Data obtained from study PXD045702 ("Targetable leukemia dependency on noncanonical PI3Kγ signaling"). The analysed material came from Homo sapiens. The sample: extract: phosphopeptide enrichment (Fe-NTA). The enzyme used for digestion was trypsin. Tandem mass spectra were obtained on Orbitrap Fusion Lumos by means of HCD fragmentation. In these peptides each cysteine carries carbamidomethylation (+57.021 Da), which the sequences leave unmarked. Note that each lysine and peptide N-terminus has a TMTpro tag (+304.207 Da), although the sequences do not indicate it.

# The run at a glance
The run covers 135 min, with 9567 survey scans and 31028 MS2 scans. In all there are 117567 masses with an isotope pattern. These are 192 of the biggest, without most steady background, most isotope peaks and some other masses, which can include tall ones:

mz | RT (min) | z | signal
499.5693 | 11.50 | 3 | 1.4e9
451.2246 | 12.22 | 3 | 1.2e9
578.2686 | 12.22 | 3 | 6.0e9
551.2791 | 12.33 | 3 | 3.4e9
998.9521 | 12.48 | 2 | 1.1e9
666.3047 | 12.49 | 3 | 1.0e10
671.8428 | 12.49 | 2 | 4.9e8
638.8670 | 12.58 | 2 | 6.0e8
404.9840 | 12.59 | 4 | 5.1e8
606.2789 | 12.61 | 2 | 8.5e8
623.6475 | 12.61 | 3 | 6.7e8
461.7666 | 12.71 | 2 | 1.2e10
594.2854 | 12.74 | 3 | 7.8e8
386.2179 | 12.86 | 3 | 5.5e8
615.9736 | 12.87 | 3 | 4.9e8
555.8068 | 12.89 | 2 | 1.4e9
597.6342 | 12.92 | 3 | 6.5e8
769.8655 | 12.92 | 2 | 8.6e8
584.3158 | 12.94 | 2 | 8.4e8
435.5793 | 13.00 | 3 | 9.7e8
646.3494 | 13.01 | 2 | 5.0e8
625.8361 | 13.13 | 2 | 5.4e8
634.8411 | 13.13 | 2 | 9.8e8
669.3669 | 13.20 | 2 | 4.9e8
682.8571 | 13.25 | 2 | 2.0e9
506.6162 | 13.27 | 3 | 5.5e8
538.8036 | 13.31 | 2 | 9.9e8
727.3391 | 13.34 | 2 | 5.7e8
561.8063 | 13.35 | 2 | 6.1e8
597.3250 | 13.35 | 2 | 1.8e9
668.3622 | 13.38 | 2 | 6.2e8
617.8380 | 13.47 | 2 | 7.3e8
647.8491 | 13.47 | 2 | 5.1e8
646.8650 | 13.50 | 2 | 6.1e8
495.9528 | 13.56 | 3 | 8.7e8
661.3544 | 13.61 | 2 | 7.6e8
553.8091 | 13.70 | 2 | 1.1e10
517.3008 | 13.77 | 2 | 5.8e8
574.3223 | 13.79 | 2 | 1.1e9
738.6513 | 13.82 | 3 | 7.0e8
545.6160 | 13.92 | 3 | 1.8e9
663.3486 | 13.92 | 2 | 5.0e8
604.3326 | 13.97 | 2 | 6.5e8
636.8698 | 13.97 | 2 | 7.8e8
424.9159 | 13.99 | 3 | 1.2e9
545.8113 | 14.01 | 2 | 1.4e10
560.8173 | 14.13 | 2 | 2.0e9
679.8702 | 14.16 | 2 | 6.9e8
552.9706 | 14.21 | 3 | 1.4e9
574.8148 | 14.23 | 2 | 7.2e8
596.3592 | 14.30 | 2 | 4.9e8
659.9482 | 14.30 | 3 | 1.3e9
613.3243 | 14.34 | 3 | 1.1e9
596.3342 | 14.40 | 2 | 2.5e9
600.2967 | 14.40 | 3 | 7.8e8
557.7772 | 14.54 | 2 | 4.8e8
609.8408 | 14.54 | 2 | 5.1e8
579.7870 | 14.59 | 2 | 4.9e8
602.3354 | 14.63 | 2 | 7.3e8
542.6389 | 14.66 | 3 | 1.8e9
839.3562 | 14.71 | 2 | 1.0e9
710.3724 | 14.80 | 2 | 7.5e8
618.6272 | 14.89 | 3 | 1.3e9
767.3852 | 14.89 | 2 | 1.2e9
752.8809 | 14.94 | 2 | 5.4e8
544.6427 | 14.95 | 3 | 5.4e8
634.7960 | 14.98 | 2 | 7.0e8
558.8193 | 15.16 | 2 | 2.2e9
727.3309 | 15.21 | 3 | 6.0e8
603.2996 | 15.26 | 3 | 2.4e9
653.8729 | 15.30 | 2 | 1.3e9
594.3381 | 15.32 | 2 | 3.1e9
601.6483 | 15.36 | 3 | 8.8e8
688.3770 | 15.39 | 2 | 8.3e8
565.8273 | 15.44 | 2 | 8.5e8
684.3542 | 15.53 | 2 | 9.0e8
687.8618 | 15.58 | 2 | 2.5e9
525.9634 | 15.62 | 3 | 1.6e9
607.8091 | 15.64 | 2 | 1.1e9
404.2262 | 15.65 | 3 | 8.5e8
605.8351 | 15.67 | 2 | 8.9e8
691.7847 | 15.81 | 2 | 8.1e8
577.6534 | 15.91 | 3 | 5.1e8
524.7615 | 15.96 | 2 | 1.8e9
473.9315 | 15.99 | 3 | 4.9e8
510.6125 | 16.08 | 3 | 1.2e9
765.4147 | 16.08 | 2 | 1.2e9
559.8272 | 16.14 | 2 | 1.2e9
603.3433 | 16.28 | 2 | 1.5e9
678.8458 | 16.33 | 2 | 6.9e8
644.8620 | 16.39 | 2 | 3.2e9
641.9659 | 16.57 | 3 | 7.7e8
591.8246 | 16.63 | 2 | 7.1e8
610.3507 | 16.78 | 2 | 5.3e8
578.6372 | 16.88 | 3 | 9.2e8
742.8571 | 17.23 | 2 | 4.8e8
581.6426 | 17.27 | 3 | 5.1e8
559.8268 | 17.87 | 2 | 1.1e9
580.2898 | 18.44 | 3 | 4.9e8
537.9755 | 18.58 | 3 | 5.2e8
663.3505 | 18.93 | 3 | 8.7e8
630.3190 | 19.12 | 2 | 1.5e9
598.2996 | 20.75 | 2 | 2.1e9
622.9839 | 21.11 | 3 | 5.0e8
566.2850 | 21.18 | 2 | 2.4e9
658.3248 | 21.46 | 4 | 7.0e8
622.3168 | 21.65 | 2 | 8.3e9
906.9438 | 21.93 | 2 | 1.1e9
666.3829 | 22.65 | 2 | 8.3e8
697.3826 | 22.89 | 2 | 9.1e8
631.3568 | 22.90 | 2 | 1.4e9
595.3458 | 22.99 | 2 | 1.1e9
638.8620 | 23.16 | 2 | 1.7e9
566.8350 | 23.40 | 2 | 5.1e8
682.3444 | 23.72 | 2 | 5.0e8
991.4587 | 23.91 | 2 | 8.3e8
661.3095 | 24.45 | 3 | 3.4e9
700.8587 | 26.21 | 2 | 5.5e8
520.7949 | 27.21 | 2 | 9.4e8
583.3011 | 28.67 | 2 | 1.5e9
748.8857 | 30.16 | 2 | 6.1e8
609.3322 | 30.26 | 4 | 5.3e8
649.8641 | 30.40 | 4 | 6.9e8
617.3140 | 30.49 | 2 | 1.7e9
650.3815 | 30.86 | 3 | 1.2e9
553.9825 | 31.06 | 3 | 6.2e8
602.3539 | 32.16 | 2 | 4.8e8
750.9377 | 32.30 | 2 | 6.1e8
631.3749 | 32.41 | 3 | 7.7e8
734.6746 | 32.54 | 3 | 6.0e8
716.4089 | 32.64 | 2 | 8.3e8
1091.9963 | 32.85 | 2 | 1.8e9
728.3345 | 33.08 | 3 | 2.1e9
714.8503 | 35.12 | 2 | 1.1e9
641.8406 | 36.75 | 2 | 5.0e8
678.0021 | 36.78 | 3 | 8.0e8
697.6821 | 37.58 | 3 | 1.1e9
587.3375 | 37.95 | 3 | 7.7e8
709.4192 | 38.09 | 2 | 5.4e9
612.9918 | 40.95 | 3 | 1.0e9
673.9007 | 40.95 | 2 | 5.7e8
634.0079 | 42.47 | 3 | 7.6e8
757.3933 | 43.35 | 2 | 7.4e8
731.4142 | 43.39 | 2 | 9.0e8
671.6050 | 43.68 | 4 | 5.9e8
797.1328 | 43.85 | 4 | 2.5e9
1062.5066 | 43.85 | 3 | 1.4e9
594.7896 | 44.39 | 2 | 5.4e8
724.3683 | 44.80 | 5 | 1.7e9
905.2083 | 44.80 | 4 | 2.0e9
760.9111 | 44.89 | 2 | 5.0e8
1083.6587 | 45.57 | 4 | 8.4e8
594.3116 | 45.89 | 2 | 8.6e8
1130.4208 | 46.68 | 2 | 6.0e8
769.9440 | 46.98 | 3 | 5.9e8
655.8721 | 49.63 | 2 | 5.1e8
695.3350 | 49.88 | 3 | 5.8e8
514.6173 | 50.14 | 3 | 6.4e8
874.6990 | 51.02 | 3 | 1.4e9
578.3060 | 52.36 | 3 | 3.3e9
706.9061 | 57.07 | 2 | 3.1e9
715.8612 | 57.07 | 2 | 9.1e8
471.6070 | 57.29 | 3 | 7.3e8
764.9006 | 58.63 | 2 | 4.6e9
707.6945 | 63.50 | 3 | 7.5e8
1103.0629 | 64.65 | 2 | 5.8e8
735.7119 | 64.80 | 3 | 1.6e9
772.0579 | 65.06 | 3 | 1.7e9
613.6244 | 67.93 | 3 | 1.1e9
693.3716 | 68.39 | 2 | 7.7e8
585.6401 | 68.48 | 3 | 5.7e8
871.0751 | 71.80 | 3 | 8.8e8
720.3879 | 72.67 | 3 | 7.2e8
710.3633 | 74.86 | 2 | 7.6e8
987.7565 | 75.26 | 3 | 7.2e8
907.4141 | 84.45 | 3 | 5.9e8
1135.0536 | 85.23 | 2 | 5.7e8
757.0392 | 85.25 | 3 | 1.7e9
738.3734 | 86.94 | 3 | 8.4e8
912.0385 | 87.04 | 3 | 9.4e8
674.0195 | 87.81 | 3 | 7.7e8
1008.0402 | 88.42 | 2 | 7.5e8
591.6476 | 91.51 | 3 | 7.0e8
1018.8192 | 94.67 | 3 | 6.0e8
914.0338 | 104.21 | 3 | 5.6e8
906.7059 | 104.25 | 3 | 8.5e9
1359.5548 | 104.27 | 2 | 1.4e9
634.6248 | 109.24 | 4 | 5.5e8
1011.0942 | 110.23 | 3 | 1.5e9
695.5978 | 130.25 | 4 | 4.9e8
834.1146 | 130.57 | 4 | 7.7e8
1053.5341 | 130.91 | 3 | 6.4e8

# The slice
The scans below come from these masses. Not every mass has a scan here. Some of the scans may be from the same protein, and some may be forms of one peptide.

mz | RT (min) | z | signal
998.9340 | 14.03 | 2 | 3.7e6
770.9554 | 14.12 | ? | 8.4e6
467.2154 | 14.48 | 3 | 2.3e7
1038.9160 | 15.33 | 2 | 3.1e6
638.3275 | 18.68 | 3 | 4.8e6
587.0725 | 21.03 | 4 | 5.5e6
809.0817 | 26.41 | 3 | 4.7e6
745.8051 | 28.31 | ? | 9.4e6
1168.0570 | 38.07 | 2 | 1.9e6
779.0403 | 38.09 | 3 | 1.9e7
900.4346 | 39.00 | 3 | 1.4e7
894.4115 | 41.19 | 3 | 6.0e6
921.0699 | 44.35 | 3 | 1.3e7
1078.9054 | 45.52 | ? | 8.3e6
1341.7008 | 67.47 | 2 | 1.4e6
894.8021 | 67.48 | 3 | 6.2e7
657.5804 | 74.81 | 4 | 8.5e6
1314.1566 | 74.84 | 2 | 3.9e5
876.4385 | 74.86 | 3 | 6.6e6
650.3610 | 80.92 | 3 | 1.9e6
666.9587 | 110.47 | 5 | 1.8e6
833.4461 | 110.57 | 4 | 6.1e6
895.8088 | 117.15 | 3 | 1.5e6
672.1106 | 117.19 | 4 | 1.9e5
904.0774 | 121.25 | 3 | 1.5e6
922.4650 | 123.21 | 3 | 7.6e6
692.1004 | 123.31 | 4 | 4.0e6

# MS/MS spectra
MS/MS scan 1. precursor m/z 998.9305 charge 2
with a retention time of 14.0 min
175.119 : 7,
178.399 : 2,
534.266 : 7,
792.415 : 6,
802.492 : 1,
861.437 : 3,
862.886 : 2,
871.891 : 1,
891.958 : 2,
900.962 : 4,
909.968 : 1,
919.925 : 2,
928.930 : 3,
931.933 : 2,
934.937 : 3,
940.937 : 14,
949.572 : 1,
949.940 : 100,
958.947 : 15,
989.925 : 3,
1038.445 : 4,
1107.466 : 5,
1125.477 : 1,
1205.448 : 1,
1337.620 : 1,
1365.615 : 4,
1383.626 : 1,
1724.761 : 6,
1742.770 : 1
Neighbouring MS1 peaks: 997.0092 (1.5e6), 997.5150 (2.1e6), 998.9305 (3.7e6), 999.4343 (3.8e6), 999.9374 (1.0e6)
Call: ERSDS(+79.97)GGSSSEPFDR
ID confidence: 0.80
From: Protein PRRC2A (PRRC2A, P48634), if the peptide is right
Annotated peaks:
949.940 → prec-H3PO4++
175.119 → y1
534.266 → y4
792.415 → b4
1724.761 → b14-H3PO4
1107.466 → y11-H3PO4
1038.445 → y10
1365.615 → b11-H3PO4
861.437 → b5-H3PO4
989.925 → prec-H2O++
862.886 → b14-H3PO4++
1205.448 → y11

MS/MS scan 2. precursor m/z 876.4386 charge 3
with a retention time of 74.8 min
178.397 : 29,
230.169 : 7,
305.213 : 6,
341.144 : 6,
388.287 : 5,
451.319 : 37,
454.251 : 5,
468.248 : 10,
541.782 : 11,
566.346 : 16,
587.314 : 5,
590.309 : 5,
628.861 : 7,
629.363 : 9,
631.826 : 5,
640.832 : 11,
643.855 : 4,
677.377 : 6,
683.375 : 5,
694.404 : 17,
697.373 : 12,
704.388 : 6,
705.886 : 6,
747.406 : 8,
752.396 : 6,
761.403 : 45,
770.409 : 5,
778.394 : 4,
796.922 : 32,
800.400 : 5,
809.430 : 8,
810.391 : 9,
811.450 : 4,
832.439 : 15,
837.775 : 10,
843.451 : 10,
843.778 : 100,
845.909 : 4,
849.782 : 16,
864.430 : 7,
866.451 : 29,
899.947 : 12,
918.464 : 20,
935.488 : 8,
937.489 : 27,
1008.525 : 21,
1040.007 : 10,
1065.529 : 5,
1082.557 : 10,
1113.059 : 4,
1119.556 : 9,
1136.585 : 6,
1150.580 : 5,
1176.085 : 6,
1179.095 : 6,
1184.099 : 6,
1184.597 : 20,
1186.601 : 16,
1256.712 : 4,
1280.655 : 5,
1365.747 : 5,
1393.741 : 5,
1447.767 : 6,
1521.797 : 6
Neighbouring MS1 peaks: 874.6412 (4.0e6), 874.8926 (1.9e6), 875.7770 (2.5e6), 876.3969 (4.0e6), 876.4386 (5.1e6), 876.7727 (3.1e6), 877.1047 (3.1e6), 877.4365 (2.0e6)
Call: FS(+79.97)REEFPTLQAAGDQDK
ID confidence: 0.99
From: Protein PRRC2A (PRRC2A, P48634)
Annotated peaks:
843.778 → prec-H3PO4+++
761.403 → b10-H3PO4++
451.319 → y1
796.922 → b11-H3PO4++
866.451 → y5
937.489 → y6
1008.525 → y7
918.464 → b14-H3PO4++
694.404 → y3
566.346 → y2
832.439 → b12-H3PO4++
697.373 → b9-H3PO4++
541.782 → b6-H3PO4++
640.832 → b8-H3PO4++
1040.007 → b16-H3PO4++
468.248 → b5-H3PO4++
1082.557 → b6-H3PO4
810.391 → b10++
1119.556 → y8-NH3
809.430 → y4
935.488 → b5-H3PO4
1521.797 → b10-H3PO4
677.377 → y3-NH3
1447.767 → y11
305.213 → whole tag
1136.585 → y8
1393.741 → b9-H3PO4
1280.655 → b8-H3PO4
590.309 → b7-H3PO4++
845.909 → b11++

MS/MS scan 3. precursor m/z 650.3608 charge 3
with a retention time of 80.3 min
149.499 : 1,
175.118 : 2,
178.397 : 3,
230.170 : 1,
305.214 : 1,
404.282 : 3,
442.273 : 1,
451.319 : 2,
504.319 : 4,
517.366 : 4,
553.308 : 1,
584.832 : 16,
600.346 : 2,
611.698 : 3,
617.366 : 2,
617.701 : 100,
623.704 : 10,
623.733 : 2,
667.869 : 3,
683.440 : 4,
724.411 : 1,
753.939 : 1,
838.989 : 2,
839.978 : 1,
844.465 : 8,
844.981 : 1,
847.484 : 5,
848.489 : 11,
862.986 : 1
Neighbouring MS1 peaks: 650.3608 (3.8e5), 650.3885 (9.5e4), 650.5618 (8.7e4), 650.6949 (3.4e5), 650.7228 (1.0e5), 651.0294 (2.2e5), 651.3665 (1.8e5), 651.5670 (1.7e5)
Call: VLPS(+79.97)PARPFPASLGR
ID confidence: 0.99
From: Protein PRRC2A (PRRC2A, P48634)
Annotated peaks:
617.701 → prec-H3PO4+++
584.832 → y11++
844.465 → y8
683.440 → b4-H3PO4
517.366 → b2
504.319 → b7-H3PO4++
404.282 → b1
667.869 → y13-H3PO4++
175.118 → y1
838.989 → b14-H3PO4++
600.346 → y6
753.939 → b12-H3PO4++
305.214 → whole tag
724.411 → y14-H3PO4++
553.308 → b7++

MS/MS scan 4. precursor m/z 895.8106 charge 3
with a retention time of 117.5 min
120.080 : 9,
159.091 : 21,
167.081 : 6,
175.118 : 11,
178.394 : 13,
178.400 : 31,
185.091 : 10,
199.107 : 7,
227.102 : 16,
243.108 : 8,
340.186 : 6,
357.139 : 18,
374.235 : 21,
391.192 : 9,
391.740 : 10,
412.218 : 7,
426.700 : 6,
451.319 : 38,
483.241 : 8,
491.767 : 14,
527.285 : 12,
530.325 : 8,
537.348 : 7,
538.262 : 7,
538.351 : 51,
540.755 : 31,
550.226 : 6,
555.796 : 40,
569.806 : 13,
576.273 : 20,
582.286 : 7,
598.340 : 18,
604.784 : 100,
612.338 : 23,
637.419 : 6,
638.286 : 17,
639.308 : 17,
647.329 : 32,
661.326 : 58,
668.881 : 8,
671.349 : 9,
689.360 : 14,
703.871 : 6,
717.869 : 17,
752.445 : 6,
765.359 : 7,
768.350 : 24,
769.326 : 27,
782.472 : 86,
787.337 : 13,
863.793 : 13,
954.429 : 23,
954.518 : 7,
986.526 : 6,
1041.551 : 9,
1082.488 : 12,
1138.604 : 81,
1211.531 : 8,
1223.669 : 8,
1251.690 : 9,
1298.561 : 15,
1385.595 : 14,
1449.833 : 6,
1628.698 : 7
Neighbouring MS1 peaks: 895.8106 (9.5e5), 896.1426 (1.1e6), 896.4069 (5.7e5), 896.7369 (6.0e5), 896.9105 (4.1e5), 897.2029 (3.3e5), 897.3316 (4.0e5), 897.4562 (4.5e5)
Call: GS(+79.97)VHSLDAGLLLPSGDPFSK
ID confidence: 0.90
Close rivals: GSVHS(+79.97)LDAGLLLPSGDPFSK, probability 0.05
Positional isomers that this scan does not fully resolve.
From: Rab GTPase-binding effector protein 1 (RABEP1, Q15276)
Annotated peaks (first sequence):
604.784 → b9++
782.472 → y4
1138.604 → y8
661.326 → b10++
538.351 → y2
555.796 → b9-H3PO4++
451.319 → y1
540.755 → b7++
612.338 → b10-H3PO4++
576.273 → b8++
357.139 → internal PSGD
717.869 → b11++
491.767 → b7-H3PO4++
569.806 → y8++
527.285 → b8-H3PO4++
185.091 → internal PS
391.740 → y4++
1041.551 → y7
120.080 → immonium F
1251.690 → y9
1223.669 → b10-H3PO4
483.241 → b6++
668.881 → b11-H3PO4++
530.325 → b3-H3PO4
954.518 → y6
765.359 → b4
426.700 → b5++
1449.833 → b12-H3PO4
167.081 → internal PS-H2O

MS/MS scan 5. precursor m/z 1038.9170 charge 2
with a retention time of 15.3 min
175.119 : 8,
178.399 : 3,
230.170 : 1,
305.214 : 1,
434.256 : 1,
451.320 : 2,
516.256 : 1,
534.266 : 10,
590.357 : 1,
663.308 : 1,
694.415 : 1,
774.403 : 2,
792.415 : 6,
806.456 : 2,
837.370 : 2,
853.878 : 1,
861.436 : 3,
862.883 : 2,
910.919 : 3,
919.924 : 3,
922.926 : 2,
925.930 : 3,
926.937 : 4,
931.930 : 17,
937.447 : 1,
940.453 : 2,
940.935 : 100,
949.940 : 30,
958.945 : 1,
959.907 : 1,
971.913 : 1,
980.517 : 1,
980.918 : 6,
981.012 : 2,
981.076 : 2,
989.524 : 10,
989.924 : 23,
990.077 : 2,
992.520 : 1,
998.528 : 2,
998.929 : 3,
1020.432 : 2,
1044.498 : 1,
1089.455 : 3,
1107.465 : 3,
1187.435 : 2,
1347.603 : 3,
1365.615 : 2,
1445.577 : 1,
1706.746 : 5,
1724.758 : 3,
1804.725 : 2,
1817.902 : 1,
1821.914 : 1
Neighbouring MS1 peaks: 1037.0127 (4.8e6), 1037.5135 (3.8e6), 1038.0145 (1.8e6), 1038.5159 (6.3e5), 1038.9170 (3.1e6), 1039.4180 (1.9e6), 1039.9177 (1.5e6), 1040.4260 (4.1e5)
Call: ERSDS(+79.97)GGS(+79.97)SSEPFDR
ID confidence: 0.75
Close rivals: ERS(+79.97)DSGGS(+79.97)SSEPFDR, probability 0.10; ERSDS(+79.97)GGSSS(+79.97)EPFDR, probability 0.05
Positional isomers that this scan does not fully resolve.
From: Protein PRRC2A (PRRC2A, P48634)
Annotated peaks (first sequence):
989.924 → prec-H3PO4++
534.266 → y4
175.119 → y1
792.415 → b4
861.436 → b5-H3PO4
1020.432 → y10-H3PO4
837.370 → y7
774.403 → b4-H2O
1187.435 → y11-H3PO4
1804.725 → b14-H3PO4
1445.577 → b11-H3PO4
590.357 → b2
305.214 → whole tag
434.256 → b1
516.256 → y4-H2O
663.308 → y5

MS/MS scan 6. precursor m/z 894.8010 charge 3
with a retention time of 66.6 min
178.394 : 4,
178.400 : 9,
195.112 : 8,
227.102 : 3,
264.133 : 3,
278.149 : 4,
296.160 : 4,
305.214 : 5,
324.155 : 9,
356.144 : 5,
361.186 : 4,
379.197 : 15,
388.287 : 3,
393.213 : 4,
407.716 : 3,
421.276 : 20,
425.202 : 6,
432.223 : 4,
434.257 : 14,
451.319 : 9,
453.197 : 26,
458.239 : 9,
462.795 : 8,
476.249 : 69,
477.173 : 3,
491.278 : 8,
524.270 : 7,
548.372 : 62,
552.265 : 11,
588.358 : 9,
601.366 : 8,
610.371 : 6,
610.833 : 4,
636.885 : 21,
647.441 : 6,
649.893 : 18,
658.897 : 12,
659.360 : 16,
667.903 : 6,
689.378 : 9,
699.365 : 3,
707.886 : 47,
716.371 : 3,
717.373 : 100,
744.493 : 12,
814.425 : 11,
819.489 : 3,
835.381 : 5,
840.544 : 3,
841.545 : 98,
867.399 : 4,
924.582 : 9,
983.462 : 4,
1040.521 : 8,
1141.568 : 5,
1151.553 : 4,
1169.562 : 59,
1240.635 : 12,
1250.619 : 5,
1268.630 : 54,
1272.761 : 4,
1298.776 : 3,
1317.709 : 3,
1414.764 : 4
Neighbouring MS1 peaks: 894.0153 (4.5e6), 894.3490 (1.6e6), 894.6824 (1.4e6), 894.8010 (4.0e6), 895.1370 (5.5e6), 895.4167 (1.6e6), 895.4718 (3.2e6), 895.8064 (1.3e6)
Call: EGPEPPEEVPPPTT(+79.97)PPVPK
ID confidence: 0.98
From: Protein PRRC2A (PRRC2A, P48634)
Annotated peaks:
717.373 → b4
841.545 → y5
548.372 → y2
1169.562 → b8
1268.630 → b9
707.886 → y10++
453.197 → internal EPPE
421.276 → y5++
659.360 → y9++
434.257 → b1
658.897 → y10-H3PO4++
1240.635 → a9
744.493 → y4
552.265 → internal PPEEV
814.425 → b5
689.378 → a4
924.582 → y6-H3PO4
451.319 → y1
324.155 → internal PEP
195.112 → internal PP
491.278 → b2
1040.521 → b7
462.795 → y6-H3PO4++
610.371 → y9-H3PO4++
647.441 → y3
1141.568 → a8
356.144 → internal PEE
305.214 → whole tag
1250.619 → b9-H2O
296.160 → internal PPT
278.149 → internal PPT-H2O
1414.764 → y10
1151.553 → b8-H2O
610.833 → y8++
393.213 → internal PPPT
477.173 → internal PPTT(+79.97)
1317.709 → y9
227.102 → internal PE
699.365 → b4-H2O

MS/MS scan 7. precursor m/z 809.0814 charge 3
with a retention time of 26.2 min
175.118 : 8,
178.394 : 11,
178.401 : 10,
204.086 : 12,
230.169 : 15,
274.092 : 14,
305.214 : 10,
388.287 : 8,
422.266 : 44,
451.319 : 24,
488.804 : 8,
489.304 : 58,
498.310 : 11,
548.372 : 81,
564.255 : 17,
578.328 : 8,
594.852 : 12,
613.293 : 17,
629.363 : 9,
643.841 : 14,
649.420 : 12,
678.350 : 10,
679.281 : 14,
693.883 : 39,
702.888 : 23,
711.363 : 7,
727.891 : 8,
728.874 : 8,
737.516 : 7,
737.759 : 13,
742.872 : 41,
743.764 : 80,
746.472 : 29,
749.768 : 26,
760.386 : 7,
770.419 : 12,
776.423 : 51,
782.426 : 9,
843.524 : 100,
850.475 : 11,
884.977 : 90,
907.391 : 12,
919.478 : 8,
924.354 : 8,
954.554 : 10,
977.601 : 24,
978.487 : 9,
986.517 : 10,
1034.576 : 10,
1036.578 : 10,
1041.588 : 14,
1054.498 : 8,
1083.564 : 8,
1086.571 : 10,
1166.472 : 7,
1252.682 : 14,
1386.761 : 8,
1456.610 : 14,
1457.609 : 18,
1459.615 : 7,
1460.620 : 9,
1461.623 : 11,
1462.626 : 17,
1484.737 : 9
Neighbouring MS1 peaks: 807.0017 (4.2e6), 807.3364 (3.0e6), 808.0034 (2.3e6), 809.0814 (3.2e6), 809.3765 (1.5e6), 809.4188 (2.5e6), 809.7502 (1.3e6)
Call: KGNS(+79.97)PNS(+79.97)EPPTPK
ID confidence: 0.99
From: Protein PRRC2A (PRRC2A, P48634)
Annotated peaks:
843.524 → y5
548.372 → y2
489.304 → b4-H3PO4++
776.423 → prec-H3PO4+++
422.266 → y5++
742.872 → b8-H3PO4++
746.472 → y4
977.601 → b4-H3PO4
451.319 → y1
1252.682 → y9-H3PO4
643.841 → b6++
1041.588 → y7-H3PO4
594.852 → b6-H3PO4++
649.420 → y3
305.214 → whole tag
954.554 → y6-H2O
678.350 → b7-H3PO4++
1484.737 → b8-H3PO4
737.516 → b1

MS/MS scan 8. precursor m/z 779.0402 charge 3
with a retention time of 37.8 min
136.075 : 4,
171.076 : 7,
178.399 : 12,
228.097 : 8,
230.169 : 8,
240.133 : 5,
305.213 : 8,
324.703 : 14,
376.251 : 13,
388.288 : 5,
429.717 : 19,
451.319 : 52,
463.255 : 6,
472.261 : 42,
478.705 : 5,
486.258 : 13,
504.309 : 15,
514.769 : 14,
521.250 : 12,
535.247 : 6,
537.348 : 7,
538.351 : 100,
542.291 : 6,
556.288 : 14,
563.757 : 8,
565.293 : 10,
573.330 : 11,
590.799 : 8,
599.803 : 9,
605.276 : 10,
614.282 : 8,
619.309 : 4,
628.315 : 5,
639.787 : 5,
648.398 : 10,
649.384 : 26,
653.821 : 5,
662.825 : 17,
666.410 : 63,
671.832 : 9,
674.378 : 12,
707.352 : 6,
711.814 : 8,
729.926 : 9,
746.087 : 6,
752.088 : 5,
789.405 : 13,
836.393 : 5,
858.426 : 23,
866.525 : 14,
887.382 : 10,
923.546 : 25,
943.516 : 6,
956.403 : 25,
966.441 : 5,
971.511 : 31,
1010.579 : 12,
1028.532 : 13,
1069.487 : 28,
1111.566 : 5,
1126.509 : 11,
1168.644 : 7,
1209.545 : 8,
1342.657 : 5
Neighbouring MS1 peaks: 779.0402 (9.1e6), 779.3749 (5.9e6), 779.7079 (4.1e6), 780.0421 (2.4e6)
Call: AQS(+79.97)TDS(+79.97)LGTSGSLQSK
ID confidence: 0.85
Close rivals: AQST(+79.97)DS(+79.97)LGTSGSLQSK, probability 0.15
Positional isomers that this scan does not fully resolve.
From: Rab GTPase-binding effector protein 1 (RABEP1, Q15276)
Annotated peaks (first sequence):
538.351 → y2
666.410 → y3
451.319 → y1
1069.487 → b7-H3PO4
649.384 → y3-NH3
923.546 → y6
956.403 → b6-H3PO4
504.309 → b2
324.703 → y3-H2O++
866.525 → y5
376.251 → b1
789.405 → b5-H3PO4
674.378 → b4-H3PO4
1010.579 → y7
573.330 → b3-H3PO4
1126.509 → b8-H3PO4
887.382 → b5
648.398 → y3-H2O
305.213 → whole tag
1168.644 → y9

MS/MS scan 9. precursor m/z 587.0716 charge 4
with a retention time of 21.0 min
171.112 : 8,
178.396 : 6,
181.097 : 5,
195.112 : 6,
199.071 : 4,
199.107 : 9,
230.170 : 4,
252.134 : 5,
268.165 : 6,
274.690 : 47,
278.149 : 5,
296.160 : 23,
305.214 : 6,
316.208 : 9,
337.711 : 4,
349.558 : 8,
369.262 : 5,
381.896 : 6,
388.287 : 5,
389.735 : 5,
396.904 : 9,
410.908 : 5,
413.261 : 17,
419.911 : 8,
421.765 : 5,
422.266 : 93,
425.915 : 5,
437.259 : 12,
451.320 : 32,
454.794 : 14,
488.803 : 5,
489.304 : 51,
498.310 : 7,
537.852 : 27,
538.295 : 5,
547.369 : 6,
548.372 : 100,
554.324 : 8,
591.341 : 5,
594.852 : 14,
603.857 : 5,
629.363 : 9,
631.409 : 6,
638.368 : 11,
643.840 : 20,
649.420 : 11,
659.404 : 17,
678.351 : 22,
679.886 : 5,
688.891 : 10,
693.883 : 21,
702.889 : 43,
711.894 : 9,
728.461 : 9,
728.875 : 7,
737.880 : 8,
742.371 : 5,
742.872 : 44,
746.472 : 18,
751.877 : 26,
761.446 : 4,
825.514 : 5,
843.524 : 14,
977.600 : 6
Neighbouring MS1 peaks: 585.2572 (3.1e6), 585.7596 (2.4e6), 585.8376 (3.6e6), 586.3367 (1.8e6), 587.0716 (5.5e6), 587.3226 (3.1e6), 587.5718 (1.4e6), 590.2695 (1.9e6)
Against scan 7, the neutral mass is about 79.97 Da lighter. Recurring here: scan 7's b6++, y1, y2, y3, y4, y5 and y5++.
Call: KGNS(+79.97)PNSEPPTPK
ID confidence: 0.99
From: Protein PRRC2A (PRRC2A, P48634)
Annotated peaks:
548.372 → y2
422.266 → y5++
489.304 → b4-H3PO4++
274.690 → y2++
742.872 → b8-H2O++
702.889 → b8-H3PO4++
451.320 → y1
751.877 → b8++
296.160 → internal PPT
678.351 → b7-H2O++
643.840 → b6++
746.472 → y4
413.261 → y5-H2O++
843.524 → y5
454.794 → b3++
594.852 → b6-H3PO4++
638.368 → b7-H3PO4++
649.420 → y3
316.208 → y3-H2O++
199.107 → internal PT
728.461 → y4-H2O
171.112 → internal PT-CO
977.600 → b4-H3PO4
631.409 → y3-H2O
195.112 → internal PP
305.214 → whole tag
538.295 → b4++
369.262 → b1++
825.514 → y5-H2O
181.097 → internal PT-H2O
278.149 → internal PPT-H2O

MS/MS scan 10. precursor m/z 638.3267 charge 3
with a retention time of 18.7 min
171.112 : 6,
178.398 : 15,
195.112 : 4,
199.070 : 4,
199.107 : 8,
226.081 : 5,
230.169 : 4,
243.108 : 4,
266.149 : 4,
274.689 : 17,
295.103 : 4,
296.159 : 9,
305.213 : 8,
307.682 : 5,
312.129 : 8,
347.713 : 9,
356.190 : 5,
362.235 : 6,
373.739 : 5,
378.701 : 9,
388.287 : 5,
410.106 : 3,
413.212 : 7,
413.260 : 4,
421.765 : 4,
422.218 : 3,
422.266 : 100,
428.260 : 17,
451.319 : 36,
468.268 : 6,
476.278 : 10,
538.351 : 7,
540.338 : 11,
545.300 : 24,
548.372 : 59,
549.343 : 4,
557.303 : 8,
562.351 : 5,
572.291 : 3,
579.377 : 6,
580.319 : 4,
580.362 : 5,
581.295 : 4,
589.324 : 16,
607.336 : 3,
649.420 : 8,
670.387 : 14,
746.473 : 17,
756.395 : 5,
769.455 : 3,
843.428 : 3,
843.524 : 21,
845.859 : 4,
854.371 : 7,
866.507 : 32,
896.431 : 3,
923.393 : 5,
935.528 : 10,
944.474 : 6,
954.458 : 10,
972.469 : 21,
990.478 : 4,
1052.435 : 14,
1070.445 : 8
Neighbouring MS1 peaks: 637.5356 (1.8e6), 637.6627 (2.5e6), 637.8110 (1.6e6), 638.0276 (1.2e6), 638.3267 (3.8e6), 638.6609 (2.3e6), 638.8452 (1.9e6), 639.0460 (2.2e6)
Relative to scan 9, this peptide measures about 432.30 Da lighter. Shared peaks include scan 9's y1, y2, y2++, y3, y4, y5 and y5++.
Call: GNS(+79.97)PNSEPPTPK
ID confidence: 0.99
From: Protein PRRC2A (PRRC2A, P48634)
Annotated peaks:
422.266 → y5++
548.372 → y2
451.319 → y1
545.300 → b3-H3PO4
843.524 → y5
972.469 → b7-H3PO4
274.689 → y2++
746.473 → y4
1052.435 → b7-H2O
476.278 → b2
296.159 → internal PPT
649.420 → y3
199.107 → internal PT
305.213 → whole tag
1070.445 → b7
854.371 → b5
171.112 → internal PT-CO
362.235 → b1
373.739 → y4++
756.395 → b5-H3PO4
923.393 → b6-H2O
413.260 → y5-H2O++
195.112 → internal PP
843.428 → b6-H3PO4

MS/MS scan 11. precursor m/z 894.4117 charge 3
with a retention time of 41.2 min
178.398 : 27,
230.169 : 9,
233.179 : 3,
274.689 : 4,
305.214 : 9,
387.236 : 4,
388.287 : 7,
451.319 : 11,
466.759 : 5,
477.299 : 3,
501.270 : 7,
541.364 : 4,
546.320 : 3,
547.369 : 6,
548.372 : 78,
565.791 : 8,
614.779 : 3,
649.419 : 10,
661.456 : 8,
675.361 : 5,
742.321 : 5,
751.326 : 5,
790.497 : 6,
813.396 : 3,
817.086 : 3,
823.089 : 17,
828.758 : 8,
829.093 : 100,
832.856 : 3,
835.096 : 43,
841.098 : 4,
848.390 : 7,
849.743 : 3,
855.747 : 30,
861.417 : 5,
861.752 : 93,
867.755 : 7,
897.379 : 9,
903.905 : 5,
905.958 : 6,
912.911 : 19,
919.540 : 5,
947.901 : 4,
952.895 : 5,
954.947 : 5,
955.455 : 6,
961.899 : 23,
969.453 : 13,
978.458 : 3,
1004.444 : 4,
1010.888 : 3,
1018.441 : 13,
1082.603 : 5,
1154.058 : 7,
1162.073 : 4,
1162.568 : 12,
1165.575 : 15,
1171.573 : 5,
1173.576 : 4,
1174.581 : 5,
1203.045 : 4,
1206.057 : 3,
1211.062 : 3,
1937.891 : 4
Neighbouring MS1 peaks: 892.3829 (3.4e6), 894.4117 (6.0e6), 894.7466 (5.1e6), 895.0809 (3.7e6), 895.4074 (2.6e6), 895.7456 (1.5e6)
Call: TAS(+79.97)ETRS(+79.97)EGSEYEEIPK
ID confidence: 0.80
Close rivals: TAS(+79.97)ETRSEGS(+79.97)EYEEIPK, probability 0.05; T(+79.97)ASETRS(+79.97)EGSEYEEIPK, probability 0.05
Positional isomers that this scan does not fully resolve.
From: Protein PRRC2A (PRRC2A, P48634)
Annotated peaks (first sequence):
861.752 → prec-H3PO4+++
548.372 → y2
961.899 → b14-H3PO4++
1018.441 → b15-H3PO4++
451.319 → y1
897.379 → b13-H3PO4++
305.214 → whole tag
661.456 → y3
955.455 → y13++ isotope
905.958 → y13-H3PO4++
790.497 → y4
675.361 → b4-H3PO4
1082.603 → y6
919.540 → y5
751.326 → b11-H3PO4++
954.947 → y13++
466.759 → b6-H3PO4++
274.689 → y2++
387.236 → y4-NH3++
1010.888 → b14++
614.779 → b8-H3PO4++
832.856 → b12-H3PO4++
477.299 → b2
546.320 → b3-H3PO4

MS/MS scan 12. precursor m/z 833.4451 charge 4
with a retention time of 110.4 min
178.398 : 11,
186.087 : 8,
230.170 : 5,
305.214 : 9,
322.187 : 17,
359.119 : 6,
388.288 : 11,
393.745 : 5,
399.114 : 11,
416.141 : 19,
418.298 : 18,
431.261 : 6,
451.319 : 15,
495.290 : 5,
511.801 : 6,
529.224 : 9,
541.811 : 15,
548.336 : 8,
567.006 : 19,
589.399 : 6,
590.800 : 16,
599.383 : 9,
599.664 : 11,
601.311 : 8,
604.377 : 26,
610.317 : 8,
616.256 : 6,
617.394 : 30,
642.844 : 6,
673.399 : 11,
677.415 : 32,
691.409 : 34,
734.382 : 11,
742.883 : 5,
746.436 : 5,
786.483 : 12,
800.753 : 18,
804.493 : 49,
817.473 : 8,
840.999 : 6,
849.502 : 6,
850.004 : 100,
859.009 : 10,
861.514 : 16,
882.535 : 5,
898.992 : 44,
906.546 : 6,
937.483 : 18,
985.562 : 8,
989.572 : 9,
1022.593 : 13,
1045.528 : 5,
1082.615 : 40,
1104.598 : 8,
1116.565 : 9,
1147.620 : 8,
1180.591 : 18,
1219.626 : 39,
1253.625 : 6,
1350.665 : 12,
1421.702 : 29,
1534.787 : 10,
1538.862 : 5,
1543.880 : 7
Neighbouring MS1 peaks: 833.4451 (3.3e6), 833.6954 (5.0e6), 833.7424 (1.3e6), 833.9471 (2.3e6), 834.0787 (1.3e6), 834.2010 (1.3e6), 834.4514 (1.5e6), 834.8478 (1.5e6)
Call: LWSLGQDDMAIPSKPPAAS(+79.97)PEK
ID confidence: 0.99
From: DENN domain-containing protein 1A (DENND1A, Q8TEH3)
Annotated peaks:
850.004 → y11-H3PO4++
804.493 → b4
898.992 → y11++
1082.615 → y8-H3PO4
1219.626 → b8
691.409 → b3
677.415 → y3
617.394 → internal PSK
1421.702 → b10
604.377 → b2
416.141 → internal GQDD
1180.591 → y8
418.298 → b1
861.514 → b5
590.800 → y8++
541.811 → y8-H3PO4++
451.319 → y1
786.483 → b4-H2O
1350.665 → b9
673.399 → b3-H2O
599.664 → y11+++
1534.787 → b11
599.383 → internal PSK-H2O
989.572 → b6
305.214 → whole tag
985.562 → y7-H3PO4
1104.598 → b7
817.473 → y5-H3PO4
186.087 → internal GQ
359.119 → internal QDD
906.546 → y12-H3PO4++
746.436 → y4-H3PO4
882.535 → internal PSKPPA

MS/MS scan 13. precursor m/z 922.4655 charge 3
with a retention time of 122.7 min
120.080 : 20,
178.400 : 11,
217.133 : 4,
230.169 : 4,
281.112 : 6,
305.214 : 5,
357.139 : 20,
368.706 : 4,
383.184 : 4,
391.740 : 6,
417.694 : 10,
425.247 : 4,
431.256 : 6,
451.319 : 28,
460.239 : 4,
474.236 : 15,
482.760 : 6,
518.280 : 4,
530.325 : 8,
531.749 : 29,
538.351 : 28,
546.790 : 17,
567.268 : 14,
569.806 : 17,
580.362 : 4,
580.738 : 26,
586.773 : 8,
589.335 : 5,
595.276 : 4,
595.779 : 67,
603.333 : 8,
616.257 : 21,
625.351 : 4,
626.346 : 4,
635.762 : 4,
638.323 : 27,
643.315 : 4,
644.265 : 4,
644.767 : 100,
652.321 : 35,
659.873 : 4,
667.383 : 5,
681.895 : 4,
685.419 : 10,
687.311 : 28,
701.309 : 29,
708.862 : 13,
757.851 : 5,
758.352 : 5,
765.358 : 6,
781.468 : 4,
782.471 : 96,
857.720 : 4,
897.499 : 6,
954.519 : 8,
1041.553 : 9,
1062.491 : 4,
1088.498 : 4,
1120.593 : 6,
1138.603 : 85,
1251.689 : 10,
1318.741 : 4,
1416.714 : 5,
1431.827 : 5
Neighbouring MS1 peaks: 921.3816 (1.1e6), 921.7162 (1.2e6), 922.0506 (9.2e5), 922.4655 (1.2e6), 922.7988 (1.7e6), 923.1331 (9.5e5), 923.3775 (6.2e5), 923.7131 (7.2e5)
Relative to scan 4, this peptide measures about 79.96 Da heavier. Shared peaks include that scan's y2, y4, y4++, y6, y7, y8, y8++ and y9. Moved by the same mass, divided by the ion's charge: that scan's b7++ to 580.738, b8++ to 616.257, b9++ to 644.767, b10++ to 701.309, b11++ to 757.851.
Call: GS(+79.97)VHS(+79.97)LDAGLLLPSGDPFSK
ID confidence: 0.99
From: Rab GTPase-binding effector protein 1 (RABEP1, Q15276)
Annotated peaks:
644.767 → b9++
782.471 → y4
1138.603 → y8
595.779 → b9-H3PO4++
652.321 → b10-H3PO4++
701.309 → b10++
531.749 → b7-H3PO4++
451.319 → y1
538.351 → y2
580.738 → b7++
616.257 → b8++
357.139 → internal PSGD
120.080 → immonium F
569.806 → y8++
474.236 → b6-H3PO4++
567.268 → b8-H3PO4++
708.862 → b11-H3PO4++
417.694 → b5-H3PO4++
685.419 → y3
1251.689 → y9
1041.553 → y7
954.519 → y6
530.325 → b3-H3PO4
1120.593 → y8-H2O
431.256 → b2-H3PO4
765.358 → b4
391.740 → y4++
897.499 → y5
758.352 → b11++ isotope
667.383 → b4-H3PO4
1416.714 → b11-H3PO4
305.214 → whole tag
757.851 → b11++
626.346 → y9++
1062.491 → b7-H3PO4
635.762 → b9-H2O++
383.184 → b4++

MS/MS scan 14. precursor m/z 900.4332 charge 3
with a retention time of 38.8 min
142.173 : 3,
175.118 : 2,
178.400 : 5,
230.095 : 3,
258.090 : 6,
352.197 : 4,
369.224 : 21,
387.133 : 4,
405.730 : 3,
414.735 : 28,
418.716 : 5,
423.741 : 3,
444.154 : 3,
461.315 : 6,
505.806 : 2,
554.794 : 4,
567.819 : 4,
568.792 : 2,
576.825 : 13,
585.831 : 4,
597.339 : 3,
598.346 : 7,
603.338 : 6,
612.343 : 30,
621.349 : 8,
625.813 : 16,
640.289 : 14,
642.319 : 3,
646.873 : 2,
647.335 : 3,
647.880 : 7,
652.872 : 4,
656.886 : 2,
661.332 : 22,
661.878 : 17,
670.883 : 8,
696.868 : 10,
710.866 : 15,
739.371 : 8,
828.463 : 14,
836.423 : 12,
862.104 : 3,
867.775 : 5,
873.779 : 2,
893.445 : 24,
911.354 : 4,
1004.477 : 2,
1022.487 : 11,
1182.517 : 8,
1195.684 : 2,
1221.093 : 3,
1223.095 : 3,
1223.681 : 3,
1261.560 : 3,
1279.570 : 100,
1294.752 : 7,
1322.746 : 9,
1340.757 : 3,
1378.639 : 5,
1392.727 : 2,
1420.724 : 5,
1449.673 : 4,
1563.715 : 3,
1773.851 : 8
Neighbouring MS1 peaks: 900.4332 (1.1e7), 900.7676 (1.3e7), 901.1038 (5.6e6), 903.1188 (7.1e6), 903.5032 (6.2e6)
Call: RPGGSS(+79.97)PLNAVPCEGPPGSEPPR
ID confidence: 0.90
Close rivals: RPGGS(+79.97)SPLNAVPCEGPPGSEPPR, probability 0.05
Positional isomers that this scan does not fully resolve.
From: Protein PRRC2A (PRRC2A, P48634)
Annotated peaks (first sequence):
1279.570 → y12
612.343 → b10-H3PO4++
414.735 → b6-H3PO4++
893.445 → y9
661.332 → b10++
369.224 → y3
661.878 → b11-H3PO4++
625.813 → b9++
710.866 → b11++
828.463 → b6-H3PO4
640.289 → y12++
576.825 → b9-H3PO4++
836.423 → y8
1022.487 → y10
1322.746 → b11-H3PO4
1182.517 → y11
1773.851 → y17
739.371 → y7
461.315 → b1
258.090 → internal PC
1420.724 → b11
867.775 → prec-H3PO4+++
418.716 → y8++
1378.639 → y13
352.197 → y3-NH3
1449.673 → y14
387.133 → internal PCE
1261.560 → y12-H2O
1563.715 → y15
1223.681 → b10-H3PO4
444.154 → internal PCEG
230.095 → internal PC-CO
642.319 → y6
175.118 → y1
1392.727 → a11
568.792 → b8++
1004.477 → y10-H2O

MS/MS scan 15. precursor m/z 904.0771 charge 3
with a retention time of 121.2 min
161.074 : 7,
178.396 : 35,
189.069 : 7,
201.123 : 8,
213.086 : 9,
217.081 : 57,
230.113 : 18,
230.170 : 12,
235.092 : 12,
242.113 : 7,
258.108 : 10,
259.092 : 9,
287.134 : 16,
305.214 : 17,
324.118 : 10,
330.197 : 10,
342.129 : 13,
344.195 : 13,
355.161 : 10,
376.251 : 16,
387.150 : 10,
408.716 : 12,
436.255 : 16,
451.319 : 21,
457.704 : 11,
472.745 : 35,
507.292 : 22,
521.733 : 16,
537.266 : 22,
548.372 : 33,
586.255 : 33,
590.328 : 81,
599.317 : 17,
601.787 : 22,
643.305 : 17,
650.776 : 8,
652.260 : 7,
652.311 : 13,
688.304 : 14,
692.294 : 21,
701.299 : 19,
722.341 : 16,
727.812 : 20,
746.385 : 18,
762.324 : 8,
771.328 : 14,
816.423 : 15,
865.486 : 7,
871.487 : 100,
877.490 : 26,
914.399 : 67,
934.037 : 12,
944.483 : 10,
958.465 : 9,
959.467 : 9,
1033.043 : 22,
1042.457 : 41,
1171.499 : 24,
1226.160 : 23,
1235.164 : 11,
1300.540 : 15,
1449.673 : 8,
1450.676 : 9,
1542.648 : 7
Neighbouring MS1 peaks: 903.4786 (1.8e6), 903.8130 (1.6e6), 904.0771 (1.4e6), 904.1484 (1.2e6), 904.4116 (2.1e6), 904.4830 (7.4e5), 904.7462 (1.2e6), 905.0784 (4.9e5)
Call: AMT(+79.97)PEQEETASLLSSVTQGMES
ID confidence: 0.90
From: Rab GTPase-binding effector protein 1 (RABEP1, Q15276)
Annotated peaks:
590.328 → b3-H3PO4
914.399 → b5
217.081 → y2-H2O
1042.457 → b6
1171.499 → b7
507.292 → b2
305.214 → whole tag
376.251 → b1
287.134 → internal TQG
1300.540 → b8
816.423 → b5-H3PO4
688.304 → b3
235.092 → y2
944.483 → b6-H3PO4
387.150 → internal EQE
355.161 → internal PEQ
652.260 → y6

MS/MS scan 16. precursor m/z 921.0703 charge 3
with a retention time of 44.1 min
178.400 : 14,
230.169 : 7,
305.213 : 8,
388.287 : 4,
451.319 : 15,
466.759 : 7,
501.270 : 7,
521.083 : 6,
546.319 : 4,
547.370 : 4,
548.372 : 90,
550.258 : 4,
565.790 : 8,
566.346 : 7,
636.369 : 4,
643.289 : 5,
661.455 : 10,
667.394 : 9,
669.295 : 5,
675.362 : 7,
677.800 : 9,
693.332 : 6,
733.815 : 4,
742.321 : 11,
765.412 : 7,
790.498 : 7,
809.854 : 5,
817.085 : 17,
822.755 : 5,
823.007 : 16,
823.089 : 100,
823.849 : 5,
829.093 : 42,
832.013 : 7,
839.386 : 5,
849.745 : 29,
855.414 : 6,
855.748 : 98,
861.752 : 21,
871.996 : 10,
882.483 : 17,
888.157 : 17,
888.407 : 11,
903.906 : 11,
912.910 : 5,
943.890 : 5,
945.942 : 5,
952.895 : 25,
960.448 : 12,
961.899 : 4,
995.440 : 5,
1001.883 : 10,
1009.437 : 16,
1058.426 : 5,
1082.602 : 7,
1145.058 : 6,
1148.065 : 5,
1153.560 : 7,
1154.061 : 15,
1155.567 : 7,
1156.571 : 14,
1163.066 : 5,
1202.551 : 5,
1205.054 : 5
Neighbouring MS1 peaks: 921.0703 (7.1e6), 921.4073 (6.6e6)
Call: TAS(+79.97)ETRS(+79.97)EGS(+79.97)EYEEIPK
ID confidence: 0.60
Close rivals: T(+79.97)ASETRS(+79.97)EGS(+79.97)EYEEIPK, probability 0.30
Positional isomers that this scan does not fully resolve.
From: Protein PRRC2A (PRRC2A, P48634)
Annotated peaks (first sequence):
548.372 → y2
451.319 → y1
888.407 → prec-H3PO4+++
661.455 → y3
1001.883 → b14-H3PO4++
305.213 → whole tag
466.759 → b6-H3PO4++
675.362 → b4-H3PO4
1082.602 → y6
790.498 → y4
643.289 → b9-H3PO4++
1058.426 → b15-H3PO4++
945.942 → y13-H3PO4++
546.319 → b3-H3PO4
550.258 → b7-H3PO4++

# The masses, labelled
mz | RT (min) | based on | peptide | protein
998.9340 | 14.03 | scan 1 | ERSDS(+79.97)GGSSSEPFDR (uncertain) | PRRC2A, if the peptide is right
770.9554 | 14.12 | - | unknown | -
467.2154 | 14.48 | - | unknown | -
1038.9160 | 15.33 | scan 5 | ERSDS(+79.97)GGS(+79.97)SSEPFDR (site uncertain) | PRRC2A
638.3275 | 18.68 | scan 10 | GNS(+79.97)PNSEPPTPK | PRRC2A
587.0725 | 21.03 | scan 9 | KGNS(+79.97)PNSEPPTPK | PRRC2A
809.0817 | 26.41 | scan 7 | KGNS(+79.97)PNS(+79.97)EPPTPK | PRRC2A
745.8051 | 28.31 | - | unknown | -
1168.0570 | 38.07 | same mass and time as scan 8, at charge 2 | AQS(+79.97)TDS(+79.97)LGTSGSLQSK (site uncertain) | RABEP1
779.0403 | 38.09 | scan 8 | AQS(+79.97)TDS(+79.97)LGTSGSLQSK (site uncertain) | RABEP1
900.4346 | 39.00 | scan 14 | RPGGSS(+79.97)PLNAVPCEGPPGSEPPR (site uncertain) | PRRC2A
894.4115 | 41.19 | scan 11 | TAS(+79.97)ETRS(+79.97)EGSEYEEIPK (site uncertain) | PRRC2A
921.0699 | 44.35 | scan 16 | TAS(+79.97)ETRS(+79.97)EGS(+79.97)EYEEIPK (site uncertain) | PRRC2A
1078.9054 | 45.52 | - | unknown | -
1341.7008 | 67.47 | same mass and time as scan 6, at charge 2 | EGPEPPEEVPPPTT(+79.97)PPVPK | PRRC2A
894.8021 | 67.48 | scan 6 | EGPEPPEEVPPPTT(+79.97)PPVPK | PRRC2A
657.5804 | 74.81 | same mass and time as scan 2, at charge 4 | FS(+79.97)REEFPTLQAAGDQDK | PRRC2A
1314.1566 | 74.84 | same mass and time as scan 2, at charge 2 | FS(+79.97)REEFPTLQAAGDQDK | PRRC2A
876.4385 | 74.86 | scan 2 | FS(+79.97)REEFPTLQAAGDQDK | PRRC2A
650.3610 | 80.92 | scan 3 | VLPS(+79.97)PARPFPASLGR | PRRC2A
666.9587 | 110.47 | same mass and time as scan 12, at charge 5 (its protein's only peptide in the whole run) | LWSLGQDDMAIPSKPPAAS(+79.97)PEK | DENND1A (rests on one peptide)
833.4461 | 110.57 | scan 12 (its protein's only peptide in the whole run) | LWSLGQDDMAIPSKPPAAS(+79.97)PEK | DENND1A (rests on one peptide)
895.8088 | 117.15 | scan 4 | GS(+79.97)VHSLDAGLLLPSGDPFSK (site uncertain) | RABEP1
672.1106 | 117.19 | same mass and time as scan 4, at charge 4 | GS(+79.97)VHSLDAGLLLPSGDPFSK (site uncertain) | RABEP1
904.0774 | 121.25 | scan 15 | AMT(+79.97)PEQEETASLLSSVTQGMES | RABEP1
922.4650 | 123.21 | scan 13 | GS(+79.97)VHS(+79.97)LDAGLLLPSGDPFSK | RABEP1
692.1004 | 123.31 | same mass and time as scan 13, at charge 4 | GS(+79.97)VHS(+79.97)LDAGLLLPSGDPFSK | RABEP1

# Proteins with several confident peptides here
- Scans 2, 3, 5, 6, 7, 9, 10, 11, 14 and 16: 8 peptides of Protein PRRC2A (PRRC2A, P48634). These scans cover residues 165-181, 377-389, 597-615, 757-771, 1083-1099, 1686-1708 and 2033-2047 of its 2157 residues. Scan 1 may belong here too.
- Scans 4, 8, 13 and 15: 3 peptides of Rab GTPase-binding effector protein 1 (RABEP1, Q15276). These scans cover residues 373-392, 405-420 and 478-499 of its 862 residues.